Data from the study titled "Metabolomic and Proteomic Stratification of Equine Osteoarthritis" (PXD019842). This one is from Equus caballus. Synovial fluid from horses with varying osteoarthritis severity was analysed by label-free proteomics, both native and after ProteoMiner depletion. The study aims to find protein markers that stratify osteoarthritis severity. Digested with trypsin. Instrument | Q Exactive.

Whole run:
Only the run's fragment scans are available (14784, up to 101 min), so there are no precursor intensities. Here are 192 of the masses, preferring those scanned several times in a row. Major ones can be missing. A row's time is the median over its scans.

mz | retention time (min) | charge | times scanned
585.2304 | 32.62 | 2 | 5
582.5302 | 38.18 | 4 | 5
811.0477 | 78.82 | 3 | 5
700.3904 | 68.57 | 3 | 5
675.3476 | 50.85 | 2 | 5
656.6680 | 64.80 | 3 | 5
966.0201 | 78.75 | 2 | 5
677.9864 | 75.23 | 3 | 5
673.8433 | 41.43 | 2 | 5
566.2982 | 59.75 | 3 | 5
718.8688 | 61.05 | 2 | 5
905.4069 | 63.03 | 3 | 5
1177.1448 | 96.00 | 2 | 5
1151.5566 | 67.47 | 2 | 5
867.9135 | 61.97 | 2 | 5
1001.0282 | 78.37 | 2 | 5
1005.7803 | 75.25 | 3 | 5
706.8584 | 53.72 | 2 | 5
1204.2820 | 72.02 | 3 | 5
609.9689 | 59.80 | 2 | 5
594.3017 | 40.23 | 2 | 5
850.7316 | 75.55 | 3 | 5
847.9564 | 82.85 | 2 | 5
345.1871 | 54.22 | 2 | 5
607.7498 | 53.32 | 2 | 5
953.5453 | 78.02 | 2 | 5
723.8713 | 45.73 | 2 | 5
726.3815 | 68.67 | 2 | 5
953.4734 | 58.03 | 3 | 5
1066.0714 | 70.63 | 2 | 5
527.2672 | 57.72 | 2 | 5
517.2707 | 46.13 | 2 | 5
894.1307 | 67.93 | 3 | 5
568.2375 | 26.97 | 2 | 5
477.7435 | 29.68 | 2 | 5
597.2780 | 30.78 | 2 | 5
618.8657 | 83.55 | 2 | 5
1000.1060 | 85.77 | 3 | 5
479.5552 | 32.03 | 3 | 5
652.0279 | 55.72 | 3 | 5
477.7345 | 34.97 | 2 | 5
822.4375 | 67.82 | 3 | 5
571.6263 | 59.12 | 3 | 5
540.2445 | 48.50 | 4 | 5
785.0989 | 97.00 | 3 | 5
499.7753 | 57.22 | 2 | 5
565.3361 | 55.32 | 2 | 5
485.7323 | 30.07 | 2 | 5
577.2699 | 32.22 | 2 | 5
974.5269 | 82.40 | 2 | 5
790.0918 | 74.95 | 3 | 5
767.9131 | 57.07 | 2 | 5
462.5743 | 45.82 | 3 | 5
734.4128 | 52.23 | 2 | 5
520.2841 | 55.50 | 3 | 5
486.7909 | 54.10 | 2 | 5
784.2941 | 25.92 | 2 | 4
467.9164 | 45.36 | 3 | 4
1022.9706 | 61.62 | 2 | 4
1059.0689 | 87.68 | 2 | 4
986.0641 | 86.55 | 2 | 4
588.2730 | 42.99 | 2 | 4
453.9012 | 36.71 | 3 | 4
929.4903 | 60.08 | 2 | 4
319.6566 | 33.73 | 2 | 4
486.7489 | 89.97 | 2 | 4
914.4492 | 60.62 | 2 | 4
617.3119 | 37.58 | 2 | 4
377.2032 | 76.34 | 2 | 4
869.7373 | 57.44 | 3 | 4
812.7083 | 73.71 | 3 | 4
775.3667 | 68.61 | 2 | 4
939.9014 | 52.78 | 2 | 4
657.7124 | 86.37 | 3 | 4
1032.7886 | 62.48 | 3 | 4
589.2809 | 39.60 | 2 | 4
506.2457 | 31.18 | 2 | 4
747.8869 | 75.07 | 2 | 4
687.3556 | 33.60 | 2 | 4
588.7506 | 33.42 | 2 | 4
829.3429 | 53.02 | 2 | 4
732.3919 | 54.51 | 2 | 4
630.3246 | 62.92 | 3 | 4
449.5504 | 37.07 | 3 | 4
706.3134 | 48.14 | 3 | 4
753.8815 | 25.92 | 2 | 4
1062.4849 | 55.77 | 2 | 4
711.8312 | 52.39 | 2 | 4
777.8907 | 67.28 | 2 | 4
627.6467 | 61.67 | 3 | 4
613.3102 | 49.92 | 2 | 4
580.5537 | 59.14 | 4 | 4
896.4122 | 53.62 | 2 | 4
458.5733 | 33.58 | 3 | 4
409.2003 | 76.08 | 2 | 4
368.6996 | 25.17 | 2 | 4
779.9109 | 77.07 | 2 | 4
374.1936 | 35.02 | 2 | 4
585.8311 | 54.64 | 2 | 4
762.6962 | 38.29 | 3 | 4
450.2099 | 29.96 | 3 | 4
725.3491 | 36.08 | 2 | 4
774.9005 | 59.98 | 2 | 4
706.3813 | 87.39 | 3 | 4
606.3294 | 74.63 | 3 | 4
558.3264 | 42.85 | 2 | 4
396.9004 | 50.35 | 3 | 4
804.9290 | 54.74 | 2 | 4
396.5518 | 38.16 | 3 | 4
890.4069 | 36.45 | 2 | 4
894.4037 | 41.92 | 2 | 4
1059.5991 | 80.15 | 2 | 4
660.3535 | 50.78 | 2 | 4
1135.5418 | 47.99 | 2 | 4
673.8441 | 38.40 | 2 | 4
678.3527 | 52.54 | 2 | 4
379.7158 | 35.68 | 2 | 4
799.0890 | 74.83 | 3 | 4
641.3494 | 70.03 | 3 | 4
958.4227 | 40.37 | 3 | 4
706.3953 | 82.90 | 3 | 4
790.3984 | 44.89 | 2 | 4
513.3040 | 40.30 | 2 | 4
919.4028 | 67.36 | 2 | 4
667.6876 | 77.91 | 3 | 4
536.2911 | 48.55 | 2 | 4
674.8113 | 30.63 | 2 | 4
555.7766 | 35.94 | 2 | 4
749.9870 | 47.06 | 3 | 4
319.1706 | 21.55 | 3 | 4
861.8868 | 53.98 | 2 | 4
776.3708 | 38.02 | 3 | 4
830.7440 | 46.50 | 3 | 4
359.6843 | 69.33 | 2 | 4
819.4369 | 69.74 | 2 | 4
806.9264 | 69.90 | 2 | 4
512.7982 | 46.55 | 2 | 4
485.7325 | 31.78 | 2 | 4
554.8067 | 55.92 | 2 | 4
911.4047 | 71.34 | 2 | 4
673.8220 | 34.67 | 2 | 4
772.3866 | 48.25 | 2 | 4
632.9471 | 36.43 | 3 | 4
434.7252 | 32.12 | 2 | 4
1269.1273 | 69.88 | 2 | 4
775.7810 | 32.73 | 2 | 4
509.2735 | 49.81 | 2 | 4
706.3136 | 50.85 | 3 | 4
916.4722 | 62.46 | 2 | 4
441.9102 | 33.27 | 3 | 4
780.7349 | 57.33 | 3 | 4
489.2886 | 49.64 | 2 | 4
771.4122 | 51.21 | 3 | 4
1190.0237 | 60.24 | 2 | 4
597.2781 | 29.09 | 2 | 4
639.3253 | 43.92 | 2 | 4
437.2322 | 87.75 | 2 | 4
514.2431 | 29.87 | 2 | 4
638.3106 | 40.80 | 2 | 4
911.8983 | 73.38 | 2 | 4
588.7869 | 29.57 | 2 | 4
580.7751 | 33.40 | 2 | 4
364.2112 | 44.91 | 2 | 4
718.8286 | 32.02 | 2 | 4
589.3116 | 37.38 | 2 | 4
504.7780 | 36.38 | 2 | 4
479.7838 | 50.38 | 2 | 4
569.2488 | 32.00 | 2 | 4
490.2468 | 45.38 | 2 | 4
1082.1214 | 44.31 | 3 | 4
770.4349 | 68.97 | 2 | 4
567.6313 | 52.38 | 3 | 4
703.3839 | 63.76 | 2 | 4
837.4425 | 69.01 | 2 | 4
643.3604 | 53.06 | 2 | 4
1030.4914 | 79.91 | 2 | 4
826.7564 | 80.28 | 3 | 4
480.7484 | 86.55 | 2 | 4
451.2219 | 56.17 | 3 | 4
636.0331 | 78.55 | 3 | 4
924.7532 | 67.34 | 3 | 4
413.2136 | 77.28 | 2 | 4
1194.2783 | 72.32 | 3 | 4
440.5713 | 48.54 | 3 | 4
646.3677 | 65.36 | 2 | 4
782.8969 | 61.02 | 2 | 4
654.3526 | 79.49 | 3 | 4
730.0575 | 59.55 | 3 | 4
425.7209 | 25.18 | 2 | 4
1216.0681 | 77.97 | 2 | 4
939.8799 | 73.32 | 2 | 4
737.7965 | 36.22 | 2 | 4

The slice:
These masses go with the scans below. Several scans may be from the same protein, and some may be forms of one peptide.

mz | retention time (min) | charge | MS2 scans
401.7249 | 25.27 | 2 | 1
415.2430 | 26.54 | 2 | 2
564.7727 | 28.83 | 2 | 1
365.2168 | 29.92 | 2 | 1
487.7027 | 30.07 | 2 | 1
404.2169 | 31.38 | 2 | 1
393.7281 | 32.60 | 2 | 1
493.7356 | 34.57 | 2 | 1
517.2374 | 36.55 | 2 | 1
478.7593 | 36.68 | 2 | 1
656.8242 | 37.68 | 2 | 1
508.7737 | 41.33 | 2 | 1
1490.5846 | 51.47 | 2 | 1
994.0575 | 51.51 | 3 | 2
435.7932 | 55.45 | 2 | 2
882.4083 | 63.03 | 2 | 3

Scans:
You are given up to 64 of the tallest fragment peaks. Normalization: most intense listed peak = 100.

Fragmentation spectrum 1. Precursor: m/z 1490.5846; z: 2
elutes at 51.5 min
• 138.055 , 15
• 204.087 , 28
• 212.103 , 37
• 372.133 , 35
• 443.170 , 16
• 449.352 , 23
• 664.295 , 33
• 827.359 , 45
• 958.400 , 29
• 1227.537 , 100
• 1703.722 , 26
Plausible peptides:
#1 SSPNC[+57.0215]APEC[+57.0215]NC[+57.0215]PESYPTAMYC[+57.0215]DELK - possible
From: Lumican (LUM, A0A9L0T021), if the peptide is right
Explained peaks:
* 212.103 = internal PN
* 372.133 = internal PNC[+57.0215]
* 443.170 = internal PNC[+57.0215]A
* 664.295 = y5
* 827.359 = y6
* 958.400 = y7
* 1227.537 = y10
* 1703.722 = y14

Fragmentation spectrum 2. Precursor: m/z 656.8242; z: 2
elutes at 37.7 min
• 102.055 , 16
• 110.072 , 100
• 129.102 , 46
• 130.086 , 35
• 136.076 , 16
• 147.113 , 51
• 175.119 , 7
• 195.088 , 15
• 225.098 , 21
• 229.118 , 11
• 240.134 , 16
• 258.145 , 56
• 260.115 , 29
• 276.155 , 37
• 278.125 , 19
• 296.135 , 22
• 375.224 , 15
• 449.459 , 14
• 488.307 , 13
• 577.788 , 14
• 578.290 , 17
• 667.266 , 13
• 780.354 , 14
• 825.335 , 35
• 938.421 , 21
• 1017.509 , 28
Plausible peptides:
#1 ASHGEVEDLVEK - confident
From: Galectin-3-binding protein (LGALS3BP, A0A3Q2I8H8)
Explained peaks:
* 102.055 = imm E
* 110.072 = imm H
* 129.102 = y1-H2O
* 130.086 = y1-NH3
* 147.113 = y1
* 195.088 = internal HG
* 225.098 = internal SH
* 229.118 = internal EV
* 258.145 = y2-H2O
* 276.155 = y2
* 278.125 = b3-H2O
* 296.135 = b3
* 375.224 = y3
* 488.307 = y4
* 577.788 = y10^2
* 578.290 = y10^2+i
* 825.335 = b8
* 938.421 = b9
* 1017.509 = y9

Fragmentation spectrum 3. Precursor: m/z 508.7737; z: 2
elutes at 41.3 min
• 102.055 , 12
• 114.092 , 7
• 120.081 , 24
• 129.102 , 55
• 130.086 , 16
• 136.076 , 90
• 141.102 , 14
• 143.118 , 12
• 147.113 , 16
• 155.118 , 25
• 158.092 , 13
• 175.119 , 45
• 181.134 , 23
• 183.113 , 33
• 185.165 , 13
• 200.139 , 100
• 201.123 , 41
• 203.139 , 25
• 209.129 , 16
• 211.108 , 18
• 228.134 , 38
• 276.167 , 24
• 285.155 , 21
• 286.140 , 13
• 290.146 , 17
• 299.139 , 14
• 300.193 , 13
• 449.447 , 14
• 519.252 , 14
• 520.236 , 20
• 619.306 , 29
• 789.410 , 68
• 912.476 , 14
Plausible peptides:
#1 NLGLVTEDR - confident
From: HHIP like 2 (HHIPL2, F6TAH8)
Explained peaks:
* 102.055 = imm E
* 158.092 = y1-NH3
* 175.119 = y1
* 183.113 = internal VT-H2O
* 200.139 = a2
* 201.123 = internal VT
* 211.108 = b2-NH3
* 228.134 = b2
* 285.155 = b3
* 290.146 = y2
* 520.236 = y4
* 619.306 = y5
* 789.410 = y7

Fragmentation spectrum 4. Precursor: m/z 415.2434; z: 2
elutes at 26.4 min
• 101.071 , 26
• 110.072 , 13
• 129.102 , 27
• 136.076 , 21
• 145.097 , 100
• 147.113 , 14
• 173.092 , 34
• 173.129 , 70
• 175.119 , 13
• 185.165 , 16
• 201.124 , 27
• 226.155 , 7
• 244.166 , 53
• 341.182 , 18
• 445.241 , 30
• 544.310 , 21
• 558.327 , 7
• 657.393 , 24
Plausible peptides:
#1 TALVSNPK - confident
From: Transthyretin (TTR, F6UL68)
Explained peaks:
* 129.102 = y1-H2O
* 145.097 = a2
* 147.113 = y1
* 173.092 = b2
* 226.155 = y2-H2O
* 244.166 = y2
* 341.182 = y3-NH3
* 445.241 = y4
* 544.310 = y5
* 657.393 = y6

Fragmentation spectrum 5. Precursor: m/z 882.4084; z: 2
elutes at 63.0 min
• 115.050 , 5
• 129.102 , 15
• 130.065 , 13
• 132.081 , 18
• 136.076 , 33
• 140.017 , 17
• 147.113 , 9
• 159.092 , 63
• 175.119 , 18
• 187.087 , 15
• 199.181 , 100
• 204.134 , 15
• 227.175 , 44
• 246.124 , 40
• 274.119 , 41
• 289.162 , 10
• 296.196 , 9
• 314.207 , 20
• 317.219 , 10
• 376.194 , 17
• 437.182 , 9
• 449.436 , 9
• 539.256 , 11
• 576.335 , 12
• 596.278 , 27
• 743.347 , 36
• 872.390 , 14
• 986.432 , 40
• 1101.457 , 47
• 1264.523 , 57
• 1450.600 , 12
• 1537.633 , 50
Plausible peptides:
#1 LISWYDNEFGYSNR - confident
From: Glyceraldehyde-3-phosphate dehydrogenase (GAPDH, A0A9L0SCR2)
Explained peaks:
* 136.076 = imm Y
* 159.092 = imm W
* 175.119 = y1
* 199.181 = a2
* 227.175 = b2
* 246.124 = internal SW-CO
* 274.119 = internal SW
* 289.162 = y2
* 296.196 = b3-H2O
* 314.207 = b3
* 376.194 = y3
* 437.182 = internal SWY
* 539.256 = y4
* 596.278 = y5
* 743.347 = y6
* 872.390 = y7
* 986.432 = y8
* 1101.457 = y9
* 1264.523 = y10
* 1450.600 = y11
* 1537.633 = y12

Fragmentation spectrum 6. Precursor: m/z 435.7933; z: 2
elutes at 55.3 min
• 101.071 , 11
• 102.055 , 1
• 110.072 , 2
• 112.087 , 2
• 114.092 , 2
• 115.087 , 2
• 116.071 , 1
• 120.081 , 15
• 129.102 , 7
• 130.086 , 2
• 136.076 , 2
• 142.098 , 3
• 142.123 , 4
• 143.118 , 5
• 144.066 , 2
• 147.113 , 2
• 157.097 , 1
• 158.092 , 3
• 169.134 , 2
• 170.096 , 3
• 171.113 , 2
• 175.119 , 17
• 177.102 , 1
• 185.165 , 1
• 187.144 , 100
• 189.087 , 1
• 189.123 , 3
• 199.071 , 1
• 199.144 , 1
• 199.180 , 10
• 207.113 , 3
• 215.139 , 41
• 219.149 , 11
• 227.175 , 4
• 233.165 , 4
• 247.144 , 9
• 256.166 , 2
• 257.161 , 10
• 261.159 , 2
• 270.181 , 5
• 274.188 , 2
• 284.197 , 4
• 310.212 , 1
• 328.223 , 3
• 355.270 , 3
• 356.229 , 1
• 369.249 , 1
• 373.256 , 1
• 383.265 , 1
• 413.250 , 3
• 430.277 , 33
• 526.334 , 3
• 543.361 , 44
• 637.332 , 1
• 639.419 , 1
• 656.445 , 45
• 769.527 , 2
Plausible peptides:
#1 LTLLLAAR - probable
From: Insulin-like growth factor-binding protein 6 (IGFBP6, A0A9L0RQ35)
Explained peaks:
* 112.087 = imm R-NH3
* 158.092 = y1-NH3
* 175.119 = y1
* 187.144 = a2
* 199.180 = internal LL-CO
* 215.139 = b2
* 227.175 = internal LL
* 256.166 = internal LAA
* 310.212 = b3-H2O
* 328.223 = b3
* 369.249 = internal LLAA
* 413.250 = y4-NH3
* 430.277 = y4
* 526.334 = y5-NH3
* 543.361 = y5
* 639.419 = y6-NH3
* 656.445 = y6

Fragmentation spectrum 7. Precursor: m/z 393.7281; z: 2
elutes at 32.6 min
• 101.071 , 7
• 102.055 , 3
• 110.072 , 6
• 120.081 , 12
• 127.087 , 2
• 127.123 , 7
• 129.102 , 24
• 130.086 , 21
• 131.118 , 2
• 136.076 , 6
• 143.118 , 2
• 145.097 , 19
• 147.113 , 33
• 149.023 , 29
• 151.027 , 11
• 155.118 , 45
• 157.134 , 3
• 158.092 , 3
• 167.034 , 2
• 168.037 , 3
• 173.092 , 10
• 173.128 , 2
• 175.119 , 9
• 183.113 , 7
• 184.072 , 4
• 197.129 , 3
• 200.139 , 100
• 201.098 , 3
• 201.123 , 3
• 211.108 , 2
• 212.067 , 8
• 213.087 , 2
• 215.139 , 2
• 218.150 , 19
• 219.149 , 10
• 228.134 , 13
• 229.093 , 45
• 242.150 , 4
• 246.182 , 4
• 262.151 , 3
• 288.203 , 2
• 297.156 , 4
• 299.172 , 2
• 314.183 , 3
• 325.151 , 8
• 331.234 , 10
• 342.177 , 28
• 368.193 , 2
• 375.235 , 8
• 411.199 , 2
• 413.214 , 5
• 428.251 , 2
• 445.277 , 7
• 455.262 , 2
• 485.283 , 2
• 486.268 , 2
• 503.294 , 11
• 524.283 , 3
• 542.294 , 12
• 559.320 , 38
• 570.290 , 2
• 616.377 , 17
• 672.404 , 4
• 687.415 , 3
Plausible peptides:
#1 [+57.0215]-GLNNLAK - probable
From: Decorin (DCN, O46542)
Explained peaks:
* 129.102 = y1-H2O
* 130.086 = y1-NH3
* 147.113 = y1
* 200.139 = a2
* 201.098 = internal NN-CO
* 201.123 = y2-NH3
* 218.150 = y2
* 228.134 = b2
* 229.093 = internal NN
* 299.172 = internal NLA
* 314.183 = a3
* 325.151 = b3-NH3
* 331.234 = y3
* 342.177 = b3
* 413.214 = internal NNLA
* 428.251 = y4-NH3
* 445.277 = y4
* 455.262 = internal LNNL
* 542.294 = y5-NH3
* 559.320 = y5
* 672.404 = y6

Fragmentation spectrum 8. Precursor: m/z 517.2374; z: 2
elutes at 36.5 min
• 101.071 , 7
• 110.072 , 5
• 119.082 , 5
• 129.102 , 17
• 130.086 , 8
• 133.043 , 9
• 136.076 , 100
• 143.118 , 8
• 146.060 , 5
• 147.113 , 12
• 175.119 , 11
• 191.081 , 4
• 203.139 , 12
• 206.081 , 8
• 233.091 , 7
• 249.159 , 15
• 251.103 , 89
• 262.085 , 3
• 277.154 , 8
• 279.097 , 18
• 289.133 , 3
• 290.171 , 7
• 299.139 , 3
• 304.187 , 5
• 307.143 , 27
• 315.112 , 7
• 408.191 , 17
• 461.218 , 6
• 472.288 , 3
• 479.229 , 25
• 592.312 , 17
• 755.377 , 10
Plausible peptides:
#1 DYYIATC[+57.0215]K - confident
From: Complement C1r subcomponent (C1R, F6Z5L1)
Explained peaks:
* 129.102 = y1-H2O
* 130.086 = y1-NH3
* 133.043 = imm C(cam)
* 136.076 = imm Y
* 147.113 = y1
* 249.159 = internal YI-CO
* 251.103 = a2
* 262.085 = internal TC[+57.0215]
* 277.154 = internal YI
* 279.097 = b2
* 289.133 = y2-H2O
* 307.143 = y2
* 408.191 = y3
* 461.218 = y4-H2O
* 479.229 = y4
* 592.312 = y5
* 755.377 = y6

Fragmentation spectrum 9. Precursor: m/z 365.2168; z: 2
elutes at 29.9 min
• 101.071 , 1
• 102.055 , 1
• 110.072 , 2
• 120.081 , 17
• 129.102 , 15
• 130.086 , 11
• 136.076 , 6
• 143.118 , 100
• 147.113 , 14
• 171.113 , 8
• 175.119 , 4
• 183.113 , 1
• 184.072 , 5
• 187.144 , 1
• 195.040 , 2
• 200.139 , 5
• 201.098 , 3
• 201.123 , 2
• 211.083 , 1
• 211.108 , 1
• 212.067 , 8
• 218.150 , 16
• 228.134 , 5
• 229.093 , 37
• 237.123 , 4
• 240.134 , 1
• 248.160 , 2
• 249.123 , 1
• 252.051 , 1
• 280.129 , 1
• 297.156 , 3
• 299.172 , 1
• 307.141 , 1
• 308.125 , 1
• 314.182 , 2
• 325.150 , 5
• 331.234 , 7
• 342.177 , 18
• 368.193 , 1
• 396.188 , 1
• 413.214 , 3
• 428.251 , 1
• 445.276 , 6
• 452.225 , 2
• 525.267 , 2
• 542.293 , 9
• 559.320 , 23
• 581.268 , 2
Relative to scan 7, the neutral mass is about 57.02 Da lighter. Shared peaks include that scan's y1, y2, y3, y4 and y5. Shifted by that mass: scan 7's b2 to 171.113.
Plausible peptides:
#1 GLNNLAK - confident
From: Decorin (DCN, O46542)
Explained peaks:
* 129.102 = y1-H2O
* 130.086 = y1-NH3
* 143.118 = a2
* 147.113 = y1
* 171.113 = b2
* 200.139 = y2-H2O
* 201.098 = internal NN-CO
* 201.123 = y2-NH3
* 218.150 = y2
* 228.134 = internal LN
* 229.093 = internal NN
* 299.172 = internal NLA
* 331.234 = y3
* 342.177 = internal LNN
* 413.214 = internal NNLA
* 428.251 = y4-NH3
* 445.276 = y4
* 542.293 = y5-NH3
* 559.320 = y5

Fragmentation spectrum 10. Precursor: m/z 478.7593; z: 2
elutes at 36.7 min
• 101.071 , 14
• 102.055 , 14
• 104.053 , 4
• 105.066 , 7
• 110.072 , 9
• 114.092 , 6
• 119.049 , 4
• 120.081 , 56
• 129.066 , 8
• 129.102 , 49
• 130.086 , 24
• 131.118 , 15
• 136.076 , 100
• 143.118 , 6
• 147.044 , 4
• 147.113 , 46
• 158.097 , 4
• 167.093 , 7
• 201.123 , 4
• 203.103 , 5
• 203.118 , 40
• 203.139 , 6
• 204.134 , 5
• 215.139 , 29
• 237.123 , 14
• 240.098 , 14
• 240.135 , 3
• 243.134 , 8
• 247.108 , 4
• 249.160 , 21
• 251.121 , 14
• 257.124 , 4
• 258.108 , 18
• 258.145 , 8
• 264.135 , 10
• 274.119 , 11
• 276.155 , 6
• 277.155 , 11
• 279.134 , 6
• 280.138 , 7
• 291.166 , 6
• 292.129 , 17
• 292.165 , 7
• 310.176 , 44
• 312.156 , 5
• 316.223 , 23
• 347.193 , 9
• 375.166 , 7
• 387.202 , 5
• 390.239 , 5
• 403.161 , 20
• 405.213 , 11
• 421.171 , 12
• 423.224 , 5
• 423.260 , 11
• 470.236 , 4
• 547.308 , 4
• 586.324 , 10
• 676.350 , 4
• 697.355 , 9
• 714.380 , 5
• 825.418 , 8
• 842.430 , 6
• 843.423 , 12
Plausible peptides:
#1 IQ[+0.9840]QYIYK - confident
From: SMB domain-containing protein (F6VTD3)
Explained peaks:
* 101.071 = imm Q
* 129.102 = y1-H2O
* 130.086 = y1-NH3
* 136.076 = imm Y
* 147.113 = y1
* 215.139 = a2
* 243.134 = b2
* 292.165 = y2-H2O
* 310.176 = y2
* 405.213 = internal QYI
* 421.171 = internal Q[+0.9840]QY
* 423.260 = y3
* 586.324 = y4
* 697.355 = y5-NH3
* 714.380 = y5
* 843.423 = y6

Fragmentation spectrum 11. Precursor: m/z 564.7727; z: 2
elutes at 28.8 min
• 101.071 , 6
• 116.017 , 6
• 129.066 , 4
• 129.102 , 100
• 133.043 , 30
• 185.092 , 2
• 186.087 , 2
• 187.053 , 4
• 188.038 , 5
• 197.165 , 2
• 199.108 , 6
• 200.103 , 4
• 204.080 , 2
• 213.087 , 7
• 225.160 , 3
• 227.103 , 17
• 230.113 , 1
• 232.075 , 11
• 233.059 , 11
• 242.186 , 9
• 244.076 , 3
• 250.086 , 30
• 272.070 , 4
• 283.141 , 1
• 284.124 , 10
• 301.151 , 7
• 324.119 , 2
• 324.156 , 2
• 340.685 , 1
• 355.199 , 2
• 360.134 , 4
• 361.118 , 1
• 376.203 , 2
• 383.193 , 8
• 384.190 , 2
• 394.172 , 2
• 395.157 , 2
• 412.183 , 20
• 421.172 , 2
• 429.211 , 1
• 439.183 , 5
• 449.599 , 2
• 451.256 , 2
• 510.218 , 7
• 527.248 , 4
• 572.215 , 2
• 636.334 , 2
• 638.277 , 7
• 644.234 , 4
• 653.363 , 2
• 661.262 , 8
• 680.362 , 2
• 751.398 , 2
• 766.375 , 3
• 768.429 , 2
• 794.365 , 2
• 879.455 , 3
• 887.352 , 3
Plausible peptides: unassigned

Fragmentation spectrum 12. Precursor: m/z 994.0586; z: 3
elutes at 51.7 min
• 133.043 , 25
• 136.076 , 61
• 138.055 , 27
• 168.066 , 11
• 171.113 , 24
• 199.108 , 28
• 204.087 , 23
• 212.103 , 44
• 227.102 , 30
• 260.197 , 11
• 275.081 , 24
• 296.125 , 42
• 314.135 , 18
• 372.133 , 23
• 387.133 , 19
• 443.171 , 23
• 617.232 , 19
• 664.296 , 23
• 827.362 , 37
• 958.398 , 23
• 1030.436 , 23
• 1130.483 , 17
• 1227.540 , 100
Plausible peptides:
#1 SSPNC[+57.0215]APEC[+57.0215]NC[+57.0215]PESYPTAMYC[+57.0215]DELK - probable
From: Lumican (LUM, A0A9L0T021)
Explained peaks:
* 133.043 = imm C(cam)
* 136.076 = imm Y
* 171.113 = internal PT-CO
* 199.108 = internal PT
* 212.103 = internal PN
* 227.102 = internal PE
* 260.197 = y2
* 275.081 = internal NC[+57.0215]
* 296.125 = internal PES-H2O
* 314.135 = internal PES
* 372.133 = internal PNC[+57.0215]
* 387.133 = internal PEC[+57.0215]
* 443.171 = internal PNC[+57.0215]A
* 617.232 = b6
* 664.296 = y5
* 827.362 = y6
* 958.398 = y7
* 1130.483 = y9
* 1227.540 = y10

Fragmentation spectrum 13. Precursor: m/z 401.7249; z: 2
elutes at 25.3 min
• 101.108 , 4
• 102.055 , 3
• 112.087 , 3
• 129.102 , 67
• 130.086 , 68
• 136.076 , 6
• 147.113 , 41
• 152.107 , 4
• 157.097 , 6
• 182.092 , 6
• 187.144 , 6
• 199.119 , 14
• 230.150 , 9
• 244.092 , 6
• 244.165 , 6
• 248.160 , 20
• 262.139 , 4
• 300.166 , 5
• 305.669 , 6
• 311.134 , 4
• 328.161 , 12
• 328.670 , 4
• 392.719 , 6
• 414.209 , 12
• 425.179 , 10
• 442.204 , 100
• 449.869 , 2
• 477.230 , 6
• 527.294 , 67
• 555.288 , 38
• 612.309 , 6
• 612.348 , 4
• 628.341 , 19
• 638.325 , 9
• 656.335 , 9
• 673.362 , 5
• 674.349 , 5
Plausible peptides:
#1 [+57.0215]-GNVNLTK - possible
From: Xin actin binding repeat containing 2 (XIRP2, A0A5K1TYQ9), if the peptide is right
Explained peaks:
* 101.108 = imm K
* 129.102 = y1-H2O
* 130.086 = y1-NH3
* 147.113 = y1
* 230.150 = y2-H2O
* 248.160 = y2
* 300.166 = a3
* 311.134 = b3-NH3
* 328.161 = b3
* 392.719 = precursor-H2O^2
* 414.209 = a4
* 425.179 = b4-NH3
* 442.204 = b4
* 527.294 = a5
* 555.288 = b5
* 628.341 = a6
* 638.325 = b6-H2O
* 656.335 = b6

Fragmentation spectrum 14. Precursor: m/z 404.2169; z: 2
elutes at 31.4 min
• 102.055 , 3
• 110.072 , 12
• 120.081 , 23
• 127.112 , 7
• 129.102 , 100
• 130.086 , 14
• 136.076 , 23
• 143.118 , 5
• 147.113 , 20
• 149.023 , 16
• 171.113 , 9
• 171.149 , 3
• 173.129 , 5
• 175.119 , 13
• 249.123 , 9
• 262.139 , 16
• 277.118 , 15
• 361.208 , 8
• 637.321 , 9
Plausible peptides:
#1 LGFEVDK - confident
From: Testis expressed 15, meiosis and synapsis associated (TEX15, F6T208)
Explained peaks:
* 102.055 = imm E
* 120.081 = imm F
* 129.102 = y1-H2O
* 130.086 = y1-NH3
* 143.118 = a2
* 147.113 = y1
* 171.113 = b2
* 262.139 = y2
* 361.208 = y3
* 637.321 = y5

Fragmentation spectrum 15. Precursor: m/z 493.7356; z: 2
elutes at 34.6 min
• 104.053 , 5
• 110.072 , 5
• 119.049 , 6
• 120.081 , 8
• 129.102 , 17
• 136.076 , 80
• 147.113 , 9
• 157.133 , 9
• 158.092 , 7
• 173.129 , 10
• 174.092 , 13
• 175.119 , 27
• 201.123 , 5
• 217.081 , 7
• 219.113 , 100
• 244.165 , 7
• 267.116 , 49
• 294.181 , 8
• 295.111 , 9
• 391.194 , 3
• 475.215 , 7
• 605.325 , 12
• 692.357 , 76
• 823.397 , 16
Plausible peptides:
#1 YMSITSER - confident
From: EGF-containing fibulin-like extracellular matrix protein 2 (EFEMP2, A0A5F5PL54)
Explained peaks:
* 104.053 = imm M
* 136.076 = imm Y
* 158.092 = y1-NH3
* 173.129 = internal SI-CO
* 175.119 = y1
* 201.123 = internal SI
* 217.081 = internal SE
* 267.116 = a2
* 295.111 = b2
* 391.194 = y3
* 475.215 = y4-NH3
* 605.325 = y5
* 692.357 = y6
* 823.397 = y7

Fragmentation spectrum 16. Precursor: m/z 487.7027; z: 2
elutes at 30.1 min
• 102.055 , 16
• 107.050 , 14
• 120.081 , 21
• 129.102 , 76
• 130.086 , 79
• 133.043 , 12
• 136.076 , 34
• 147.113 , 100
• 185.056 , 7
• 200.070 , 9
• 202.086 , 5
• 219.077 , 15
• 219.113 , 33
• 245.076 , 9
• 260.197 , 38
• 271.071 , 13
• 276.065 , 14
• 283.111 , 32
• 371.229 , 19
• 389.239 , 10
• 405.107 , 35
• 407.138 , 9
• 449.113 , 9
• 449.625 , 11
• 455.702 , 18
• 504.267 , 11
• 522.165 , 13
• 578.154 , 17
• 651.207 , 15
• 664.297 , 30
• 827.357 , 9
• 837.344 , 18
Compared with scan 12, this peptide measures about 2005.76 Da lighter. Recurring here: that scan's y2, y5 and y6.
Plausible peptides:
#1 M[+15.9949]YC[+57.0215]DELK - confident
From: Lumican (LUM, A0A9L0T021)
Explained peaks:
* 102.055 = imm E
* 129.102 = y1-H2O
* 130.086 = y1-NH3
* 133.043 = imm C(cam)
* 136.076 = imm Y
* 147.113 = y1
* 245.076 = internal DE
* 260.197 = y2
* 276.065 = internal C[+57.0215]D
* 283.111 = a2
* 371.229 = y3-H2O
* 389.239 = y3
* 405.107 = internal C[+57.0215]DE
* 407.138 = b3-CH4SO
* 455.702 = precursor-CH4SO^2
* 504.267 = y4
* 522.165 = b4-CH4SO
* 651.207 = b5-CH4SO
* 664.297 = y5
* 827.357 = y6

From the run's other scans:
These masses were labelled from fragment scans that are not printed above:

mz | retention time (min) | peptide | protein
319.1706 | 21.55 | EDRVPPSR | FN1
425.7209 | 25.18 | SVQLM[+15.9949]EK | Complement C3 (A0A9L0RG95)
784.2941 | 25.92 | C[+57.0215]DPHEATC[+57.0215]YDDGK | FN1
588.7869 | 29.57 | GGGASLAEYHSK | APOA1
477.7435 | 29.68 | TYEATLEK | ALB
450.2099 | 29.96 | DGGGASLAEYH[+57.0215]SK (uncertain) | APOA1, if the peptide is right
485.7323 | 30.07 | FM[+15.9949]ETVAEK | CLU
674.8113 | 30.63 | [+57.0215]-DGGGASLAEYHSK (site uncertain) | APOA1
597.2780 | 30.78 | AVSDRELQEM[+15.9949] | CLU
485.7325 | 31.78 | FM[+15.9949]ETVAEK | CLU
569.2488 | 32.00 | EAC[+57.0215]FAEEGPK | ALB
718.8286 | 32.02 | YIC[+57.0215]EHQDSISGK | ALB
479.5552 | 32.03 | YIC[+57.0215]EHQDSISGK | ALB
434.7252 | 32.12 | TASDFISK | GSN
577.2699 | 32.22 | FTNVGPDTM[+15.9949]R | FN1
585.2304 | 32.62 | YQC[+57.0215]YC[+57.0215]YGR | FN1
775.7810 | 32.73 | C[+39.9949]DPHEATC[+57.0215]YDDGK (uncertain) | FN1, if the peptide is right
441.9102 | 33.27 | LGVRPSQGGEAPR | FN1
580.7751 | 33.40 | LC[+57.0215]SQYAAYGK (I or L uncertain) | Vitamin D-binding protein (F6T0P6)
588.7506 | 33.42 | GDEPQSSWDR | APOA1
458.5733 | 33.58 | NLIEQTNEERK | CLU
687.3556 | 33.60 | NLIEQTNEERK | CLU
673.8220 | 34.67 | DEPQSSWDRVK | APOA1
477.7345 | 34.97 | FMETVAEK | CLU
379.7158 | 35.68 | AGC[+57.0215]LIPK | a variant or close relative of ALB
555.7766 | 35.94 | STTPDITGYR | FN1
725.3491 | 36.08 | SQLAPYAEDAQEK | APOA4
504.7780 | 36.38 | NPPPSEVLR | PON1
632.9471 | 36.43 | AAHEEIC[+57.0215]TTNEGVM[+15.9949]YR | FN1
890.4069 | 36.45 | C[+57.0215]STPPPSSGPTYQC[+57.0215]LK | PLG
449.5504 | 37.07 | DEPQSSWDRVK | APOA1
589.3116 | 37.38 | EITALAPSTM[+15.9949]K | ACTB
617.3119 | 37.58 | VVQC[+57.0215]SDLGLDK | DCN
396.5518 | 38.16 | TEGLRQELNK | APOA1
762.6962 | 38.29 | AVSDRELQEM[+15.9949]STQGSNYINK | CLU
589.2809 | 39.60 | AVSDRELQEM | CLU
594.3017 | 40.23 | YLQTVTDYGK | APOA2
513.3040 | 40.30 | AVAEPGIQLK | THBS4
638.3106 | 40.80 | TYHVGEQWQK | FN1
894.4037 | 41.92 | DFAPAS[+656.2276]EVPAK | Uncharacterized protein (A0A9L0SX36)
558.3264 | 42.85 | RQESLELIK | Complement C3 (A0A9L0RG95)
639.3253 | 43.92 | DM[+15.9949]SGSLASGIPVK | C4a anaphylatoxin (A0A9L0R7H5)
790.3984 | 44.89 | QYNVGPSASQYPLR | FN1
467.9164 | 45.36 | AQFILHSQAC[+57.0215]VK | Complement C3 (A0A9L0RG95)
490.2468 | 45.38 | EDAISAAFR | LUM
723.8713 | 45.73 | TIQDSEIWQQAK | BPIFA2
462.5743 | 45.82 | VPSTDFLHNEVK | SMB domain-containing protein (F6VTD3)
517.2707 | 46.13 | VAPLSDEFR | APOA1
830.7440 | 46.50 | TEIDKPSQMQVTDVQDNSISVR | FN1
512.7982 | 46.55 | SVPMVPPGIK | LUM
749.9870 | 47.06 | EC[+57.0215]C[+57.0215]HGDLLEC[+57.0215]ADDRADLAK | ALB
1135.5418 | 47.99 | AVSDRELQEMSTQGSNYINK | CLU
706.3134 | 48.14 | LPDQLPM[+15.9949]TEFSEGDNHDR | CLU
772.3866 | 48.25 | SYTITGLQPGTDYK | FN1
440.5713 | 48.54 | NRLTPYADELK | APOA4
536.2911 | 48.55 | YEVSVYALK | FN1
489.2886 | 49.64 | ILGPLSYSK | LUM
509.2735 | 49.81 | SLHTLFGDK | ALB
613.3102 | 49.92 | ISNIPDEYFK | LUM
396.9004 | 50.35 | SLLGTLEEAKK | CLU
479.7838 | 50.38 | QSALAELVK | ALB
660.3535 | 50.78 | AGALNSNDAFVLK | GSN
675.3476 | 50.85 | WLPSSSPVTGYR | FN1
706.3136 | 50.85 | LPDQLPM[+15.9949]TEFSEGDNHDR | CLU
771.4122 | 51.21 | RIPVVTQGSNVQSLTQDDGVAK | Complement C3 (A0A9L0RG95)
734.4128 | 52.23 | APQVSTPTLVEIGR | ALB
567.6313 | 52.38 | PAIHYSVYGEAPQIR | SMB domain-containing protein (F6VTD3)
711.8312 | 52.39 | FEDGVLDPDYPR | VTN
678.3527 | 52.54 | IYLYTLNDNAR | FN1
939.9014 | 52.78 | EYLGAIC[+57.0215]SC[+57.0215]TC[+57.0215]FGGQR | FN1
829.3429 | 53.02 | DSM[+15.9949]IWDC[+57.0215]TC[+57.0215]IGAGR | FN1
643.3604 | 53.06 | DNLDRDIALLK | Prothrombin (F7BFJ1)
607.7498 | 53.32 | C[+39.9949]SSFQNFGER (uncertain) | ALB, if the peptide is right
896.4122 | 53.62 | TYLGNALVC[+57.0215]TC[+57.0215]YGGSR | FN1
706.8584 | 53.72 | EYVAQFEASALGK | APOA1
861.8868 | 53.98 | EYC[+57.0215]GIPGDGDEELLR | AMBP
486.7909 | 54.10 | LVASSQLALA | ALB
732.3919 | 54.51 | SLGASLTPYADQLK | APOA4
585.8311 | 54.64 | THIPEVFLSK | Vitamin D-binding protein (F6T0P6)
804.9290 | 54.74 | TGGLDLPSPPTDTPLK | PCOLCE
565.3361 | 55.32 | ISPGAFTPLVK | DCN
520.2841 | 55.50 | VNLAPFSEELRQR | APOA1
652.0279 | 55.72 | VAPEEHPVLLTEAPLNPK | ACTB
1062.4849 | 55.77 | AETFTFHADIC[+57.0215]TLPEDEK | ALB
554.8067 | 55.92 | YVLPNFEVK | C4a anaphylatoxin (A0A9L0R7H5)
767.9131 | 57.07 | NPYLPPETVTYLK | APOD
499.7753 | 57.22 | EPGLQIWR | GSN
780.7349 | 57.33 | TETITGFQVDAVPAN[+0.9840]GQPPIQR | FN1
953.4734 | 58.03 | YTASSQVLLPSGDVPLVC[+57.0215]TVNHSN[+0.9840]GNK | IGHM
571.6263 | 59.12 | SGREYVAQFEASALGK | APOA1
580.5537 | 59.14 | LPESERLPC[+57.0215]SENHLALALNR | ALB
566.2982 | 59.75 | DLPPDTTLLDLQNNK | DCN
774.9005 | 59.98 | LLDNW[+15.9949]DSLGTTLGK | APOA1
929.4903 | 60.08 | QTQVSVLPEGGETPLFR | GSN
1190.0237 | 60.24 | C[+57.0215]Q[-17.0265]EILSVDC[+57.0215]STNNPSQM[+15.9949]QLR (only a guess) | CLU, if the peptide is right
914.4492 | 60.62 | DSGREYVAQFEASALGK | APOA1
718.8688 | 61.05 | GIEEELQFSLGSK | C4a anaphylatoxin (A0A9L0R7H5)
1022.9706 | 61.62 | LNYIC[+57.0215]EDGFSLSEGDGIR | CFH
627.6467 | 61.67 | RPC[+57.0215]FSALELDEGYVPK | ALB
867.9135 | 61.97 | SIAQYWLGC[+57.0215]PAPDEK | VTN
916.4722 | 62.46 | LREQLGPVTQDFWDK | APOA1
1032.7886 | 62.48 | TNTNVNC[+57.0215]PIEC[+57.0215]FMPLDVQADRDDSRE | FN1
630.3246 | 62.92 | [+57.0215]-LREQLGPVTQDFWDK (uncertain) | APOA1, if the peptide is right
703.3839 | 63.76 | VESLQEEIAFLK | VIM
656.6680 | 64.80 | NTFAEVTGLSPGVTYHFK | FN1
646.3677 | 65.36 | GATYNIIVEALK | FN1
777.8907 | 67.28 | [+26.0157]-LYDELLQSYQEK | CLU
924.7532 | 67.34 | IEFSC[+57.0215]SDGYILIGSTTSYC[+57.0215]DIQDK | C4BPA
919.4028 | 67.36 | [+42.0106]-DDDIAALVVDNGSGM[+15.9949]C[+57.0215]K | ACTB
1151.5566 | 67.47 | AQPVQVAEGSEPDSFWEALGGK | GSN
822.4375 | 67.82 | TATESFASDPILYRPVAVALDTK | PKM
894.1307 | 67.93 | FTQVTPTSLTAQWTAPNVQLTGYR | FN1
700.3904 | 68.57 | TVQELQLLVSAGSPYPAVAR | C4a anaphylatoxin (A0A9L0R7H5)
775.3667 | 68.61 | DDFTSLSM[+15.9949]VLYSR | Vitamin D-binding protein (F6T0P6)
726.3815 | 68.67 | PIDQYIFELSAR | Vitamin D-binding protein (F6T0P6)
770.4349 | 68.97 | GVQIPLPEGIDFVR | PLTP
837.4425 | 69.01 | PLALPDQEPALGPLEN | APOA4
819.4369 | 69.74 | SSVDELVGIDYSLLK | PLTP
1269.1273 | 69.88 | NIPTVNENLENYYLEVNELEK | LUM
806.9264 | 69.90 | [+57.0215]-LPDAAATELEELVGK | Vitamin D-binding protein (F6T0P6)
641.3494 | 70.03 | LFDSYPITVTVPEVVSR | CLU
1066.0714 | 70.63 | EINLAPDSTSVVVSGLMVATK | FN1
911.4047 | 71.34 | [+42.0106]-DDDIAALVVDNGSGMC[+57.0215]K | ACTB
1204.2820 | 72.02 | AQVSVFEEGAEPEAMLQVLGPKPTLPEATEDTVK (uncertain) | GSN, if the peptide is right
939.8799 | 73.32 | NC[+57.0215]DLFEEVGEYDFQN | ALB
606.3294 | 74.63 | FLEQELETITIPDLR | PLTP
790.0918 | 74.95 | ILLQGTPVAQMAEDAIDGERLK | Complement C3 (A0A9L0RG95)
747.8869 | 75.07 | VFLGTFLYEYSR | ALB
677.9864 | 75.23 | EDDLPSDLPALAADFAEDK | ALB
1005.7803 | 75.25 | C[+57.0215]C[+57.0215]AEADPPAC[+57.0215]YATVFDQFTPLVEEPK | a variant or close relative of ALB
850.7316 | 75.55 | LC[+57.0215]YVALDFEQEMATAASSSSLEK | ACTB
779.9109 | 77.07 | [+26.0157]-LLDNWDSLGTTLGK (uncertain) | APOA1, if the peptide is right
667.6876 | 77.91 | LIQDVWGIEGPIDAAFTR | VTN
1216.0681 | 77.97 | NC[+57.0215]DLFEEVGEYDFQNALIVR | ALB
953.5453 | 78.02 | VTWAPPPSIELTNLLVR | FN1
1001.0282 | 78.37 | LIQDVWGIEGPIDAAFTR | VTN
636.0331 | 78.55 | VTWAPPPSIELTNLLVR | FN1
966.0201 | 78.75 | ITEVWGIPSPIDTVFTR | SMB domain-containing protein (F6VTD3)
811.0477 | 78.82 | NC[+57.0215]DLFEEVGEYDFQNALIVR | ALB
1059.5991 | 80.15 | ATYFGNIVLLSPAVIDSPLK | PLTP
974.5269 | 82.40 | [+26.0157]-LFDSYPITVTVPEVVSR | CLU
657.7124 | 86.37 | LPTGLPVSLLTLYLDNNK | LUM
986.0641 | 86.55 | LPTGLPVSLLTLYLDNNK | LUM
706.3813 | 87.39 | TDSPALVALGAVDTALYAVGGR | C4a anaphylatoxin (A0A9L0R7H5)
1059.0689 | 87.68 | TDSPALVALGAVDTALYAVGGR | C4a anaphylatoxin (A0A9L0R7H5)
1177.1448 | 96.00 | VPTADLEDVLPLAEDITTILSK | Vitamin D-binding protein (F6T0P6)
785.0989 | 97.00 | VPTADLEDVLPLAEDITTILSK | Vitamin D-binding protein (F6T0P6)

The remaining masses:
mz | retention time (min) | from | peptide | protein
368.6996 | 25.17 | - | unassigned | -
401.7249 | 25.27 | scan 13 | [+57.0215]-GNVNLTK (only a guess) | XIRP2, if the peptide is right
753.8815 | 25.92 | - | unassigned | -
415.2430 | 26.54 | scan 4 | TALVSNPK | TTR
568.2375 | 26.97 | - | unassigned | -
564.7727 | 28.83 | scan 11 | unassigned | -
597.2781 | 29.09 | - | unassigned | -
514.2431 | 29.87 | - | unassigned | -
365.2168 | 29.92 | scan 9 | GLNNLAK | DCN
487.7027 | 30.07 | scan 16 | M[+15.9949]YC[+57.0215]DELK | LUM
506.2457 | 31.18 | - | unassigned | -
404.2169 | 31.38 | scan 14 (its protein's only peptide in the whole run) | LGFEVDK | TEX15 (rests on one peptide)
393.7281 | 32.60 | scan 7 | [+57.0215]-GLNNLAK | DCN
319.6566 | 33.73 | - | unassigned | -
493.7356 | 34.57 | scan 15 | YMSITSER | EFEMP2
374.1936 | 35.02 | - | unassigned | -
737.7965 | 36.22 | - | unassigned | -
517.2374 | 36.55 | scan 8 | DYYIATC[+57.0215]K | C1R
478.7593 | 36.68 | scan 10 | IQ[+0.9840]QYIYK | SMB domain-containing protein (F6VTD3)
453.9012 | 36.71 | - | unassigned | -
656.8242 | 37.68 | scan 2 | ASHGEVEDLVEK | LGALS3BP
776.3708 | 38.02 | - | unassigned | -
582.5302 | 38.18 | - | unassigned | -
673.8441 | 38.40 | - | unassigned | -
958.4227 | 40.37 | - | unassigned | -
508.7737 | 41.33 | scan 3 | NLGLVTEDR | HHIPL2
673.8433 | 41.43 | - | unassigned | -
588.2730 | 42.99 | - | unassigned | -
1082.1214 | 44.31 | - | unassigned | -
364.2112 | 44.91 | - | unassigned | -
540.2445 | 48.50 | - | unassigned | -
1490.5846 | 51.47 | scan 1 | SSPNC[+57.0215]APEC[+57.0215]NC[+57.0215]PESYPTAMYC[+57.0215]DELK (uncertain) | LUM, if the peptide is right
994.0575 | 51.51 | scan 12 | SSPNC[+57.0215]APEC[+57.0215]NC[+57.0215]PESYPTAMYC[+57.0215]DELK | LUM
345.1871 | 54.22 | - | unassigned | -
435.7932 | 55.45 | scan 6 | LTLLLAAR | IGFBP6
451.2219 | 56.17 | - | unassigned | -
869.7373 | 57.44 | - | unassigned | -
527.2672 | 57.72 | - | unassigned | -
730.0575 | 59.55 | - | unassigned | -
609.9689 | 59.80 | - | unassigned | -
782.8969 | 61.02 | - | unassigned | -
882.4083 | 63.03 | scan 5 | LISWYDNEFGYSNR | GAPDH
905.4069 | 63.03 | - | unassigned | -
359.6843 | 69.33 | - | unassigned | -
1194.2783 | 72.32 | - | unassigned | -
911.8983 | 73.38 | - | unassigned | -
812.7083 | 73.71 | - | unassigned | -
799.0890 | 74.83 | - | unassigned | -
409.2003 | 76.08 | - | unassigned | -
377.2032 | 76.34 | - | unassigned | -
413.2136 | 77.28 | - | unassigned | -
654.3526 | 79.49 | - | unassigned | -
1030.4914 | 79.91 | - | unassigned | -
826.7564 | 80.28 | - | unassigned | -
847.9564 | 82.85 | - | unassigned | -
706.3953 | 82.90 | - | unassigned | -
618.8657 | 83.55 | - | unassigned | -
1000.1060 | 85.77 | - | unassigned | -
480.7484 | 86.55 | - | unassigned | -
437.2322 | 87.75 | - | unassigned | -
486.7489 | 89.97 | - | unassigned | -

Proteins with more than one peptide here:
- Scans 12 and 16: 2 peptides of Lumican (LUM, A0A9L0T021). These scans cover residues 49-73 of its 354 residues. Scan 1 may belong here too.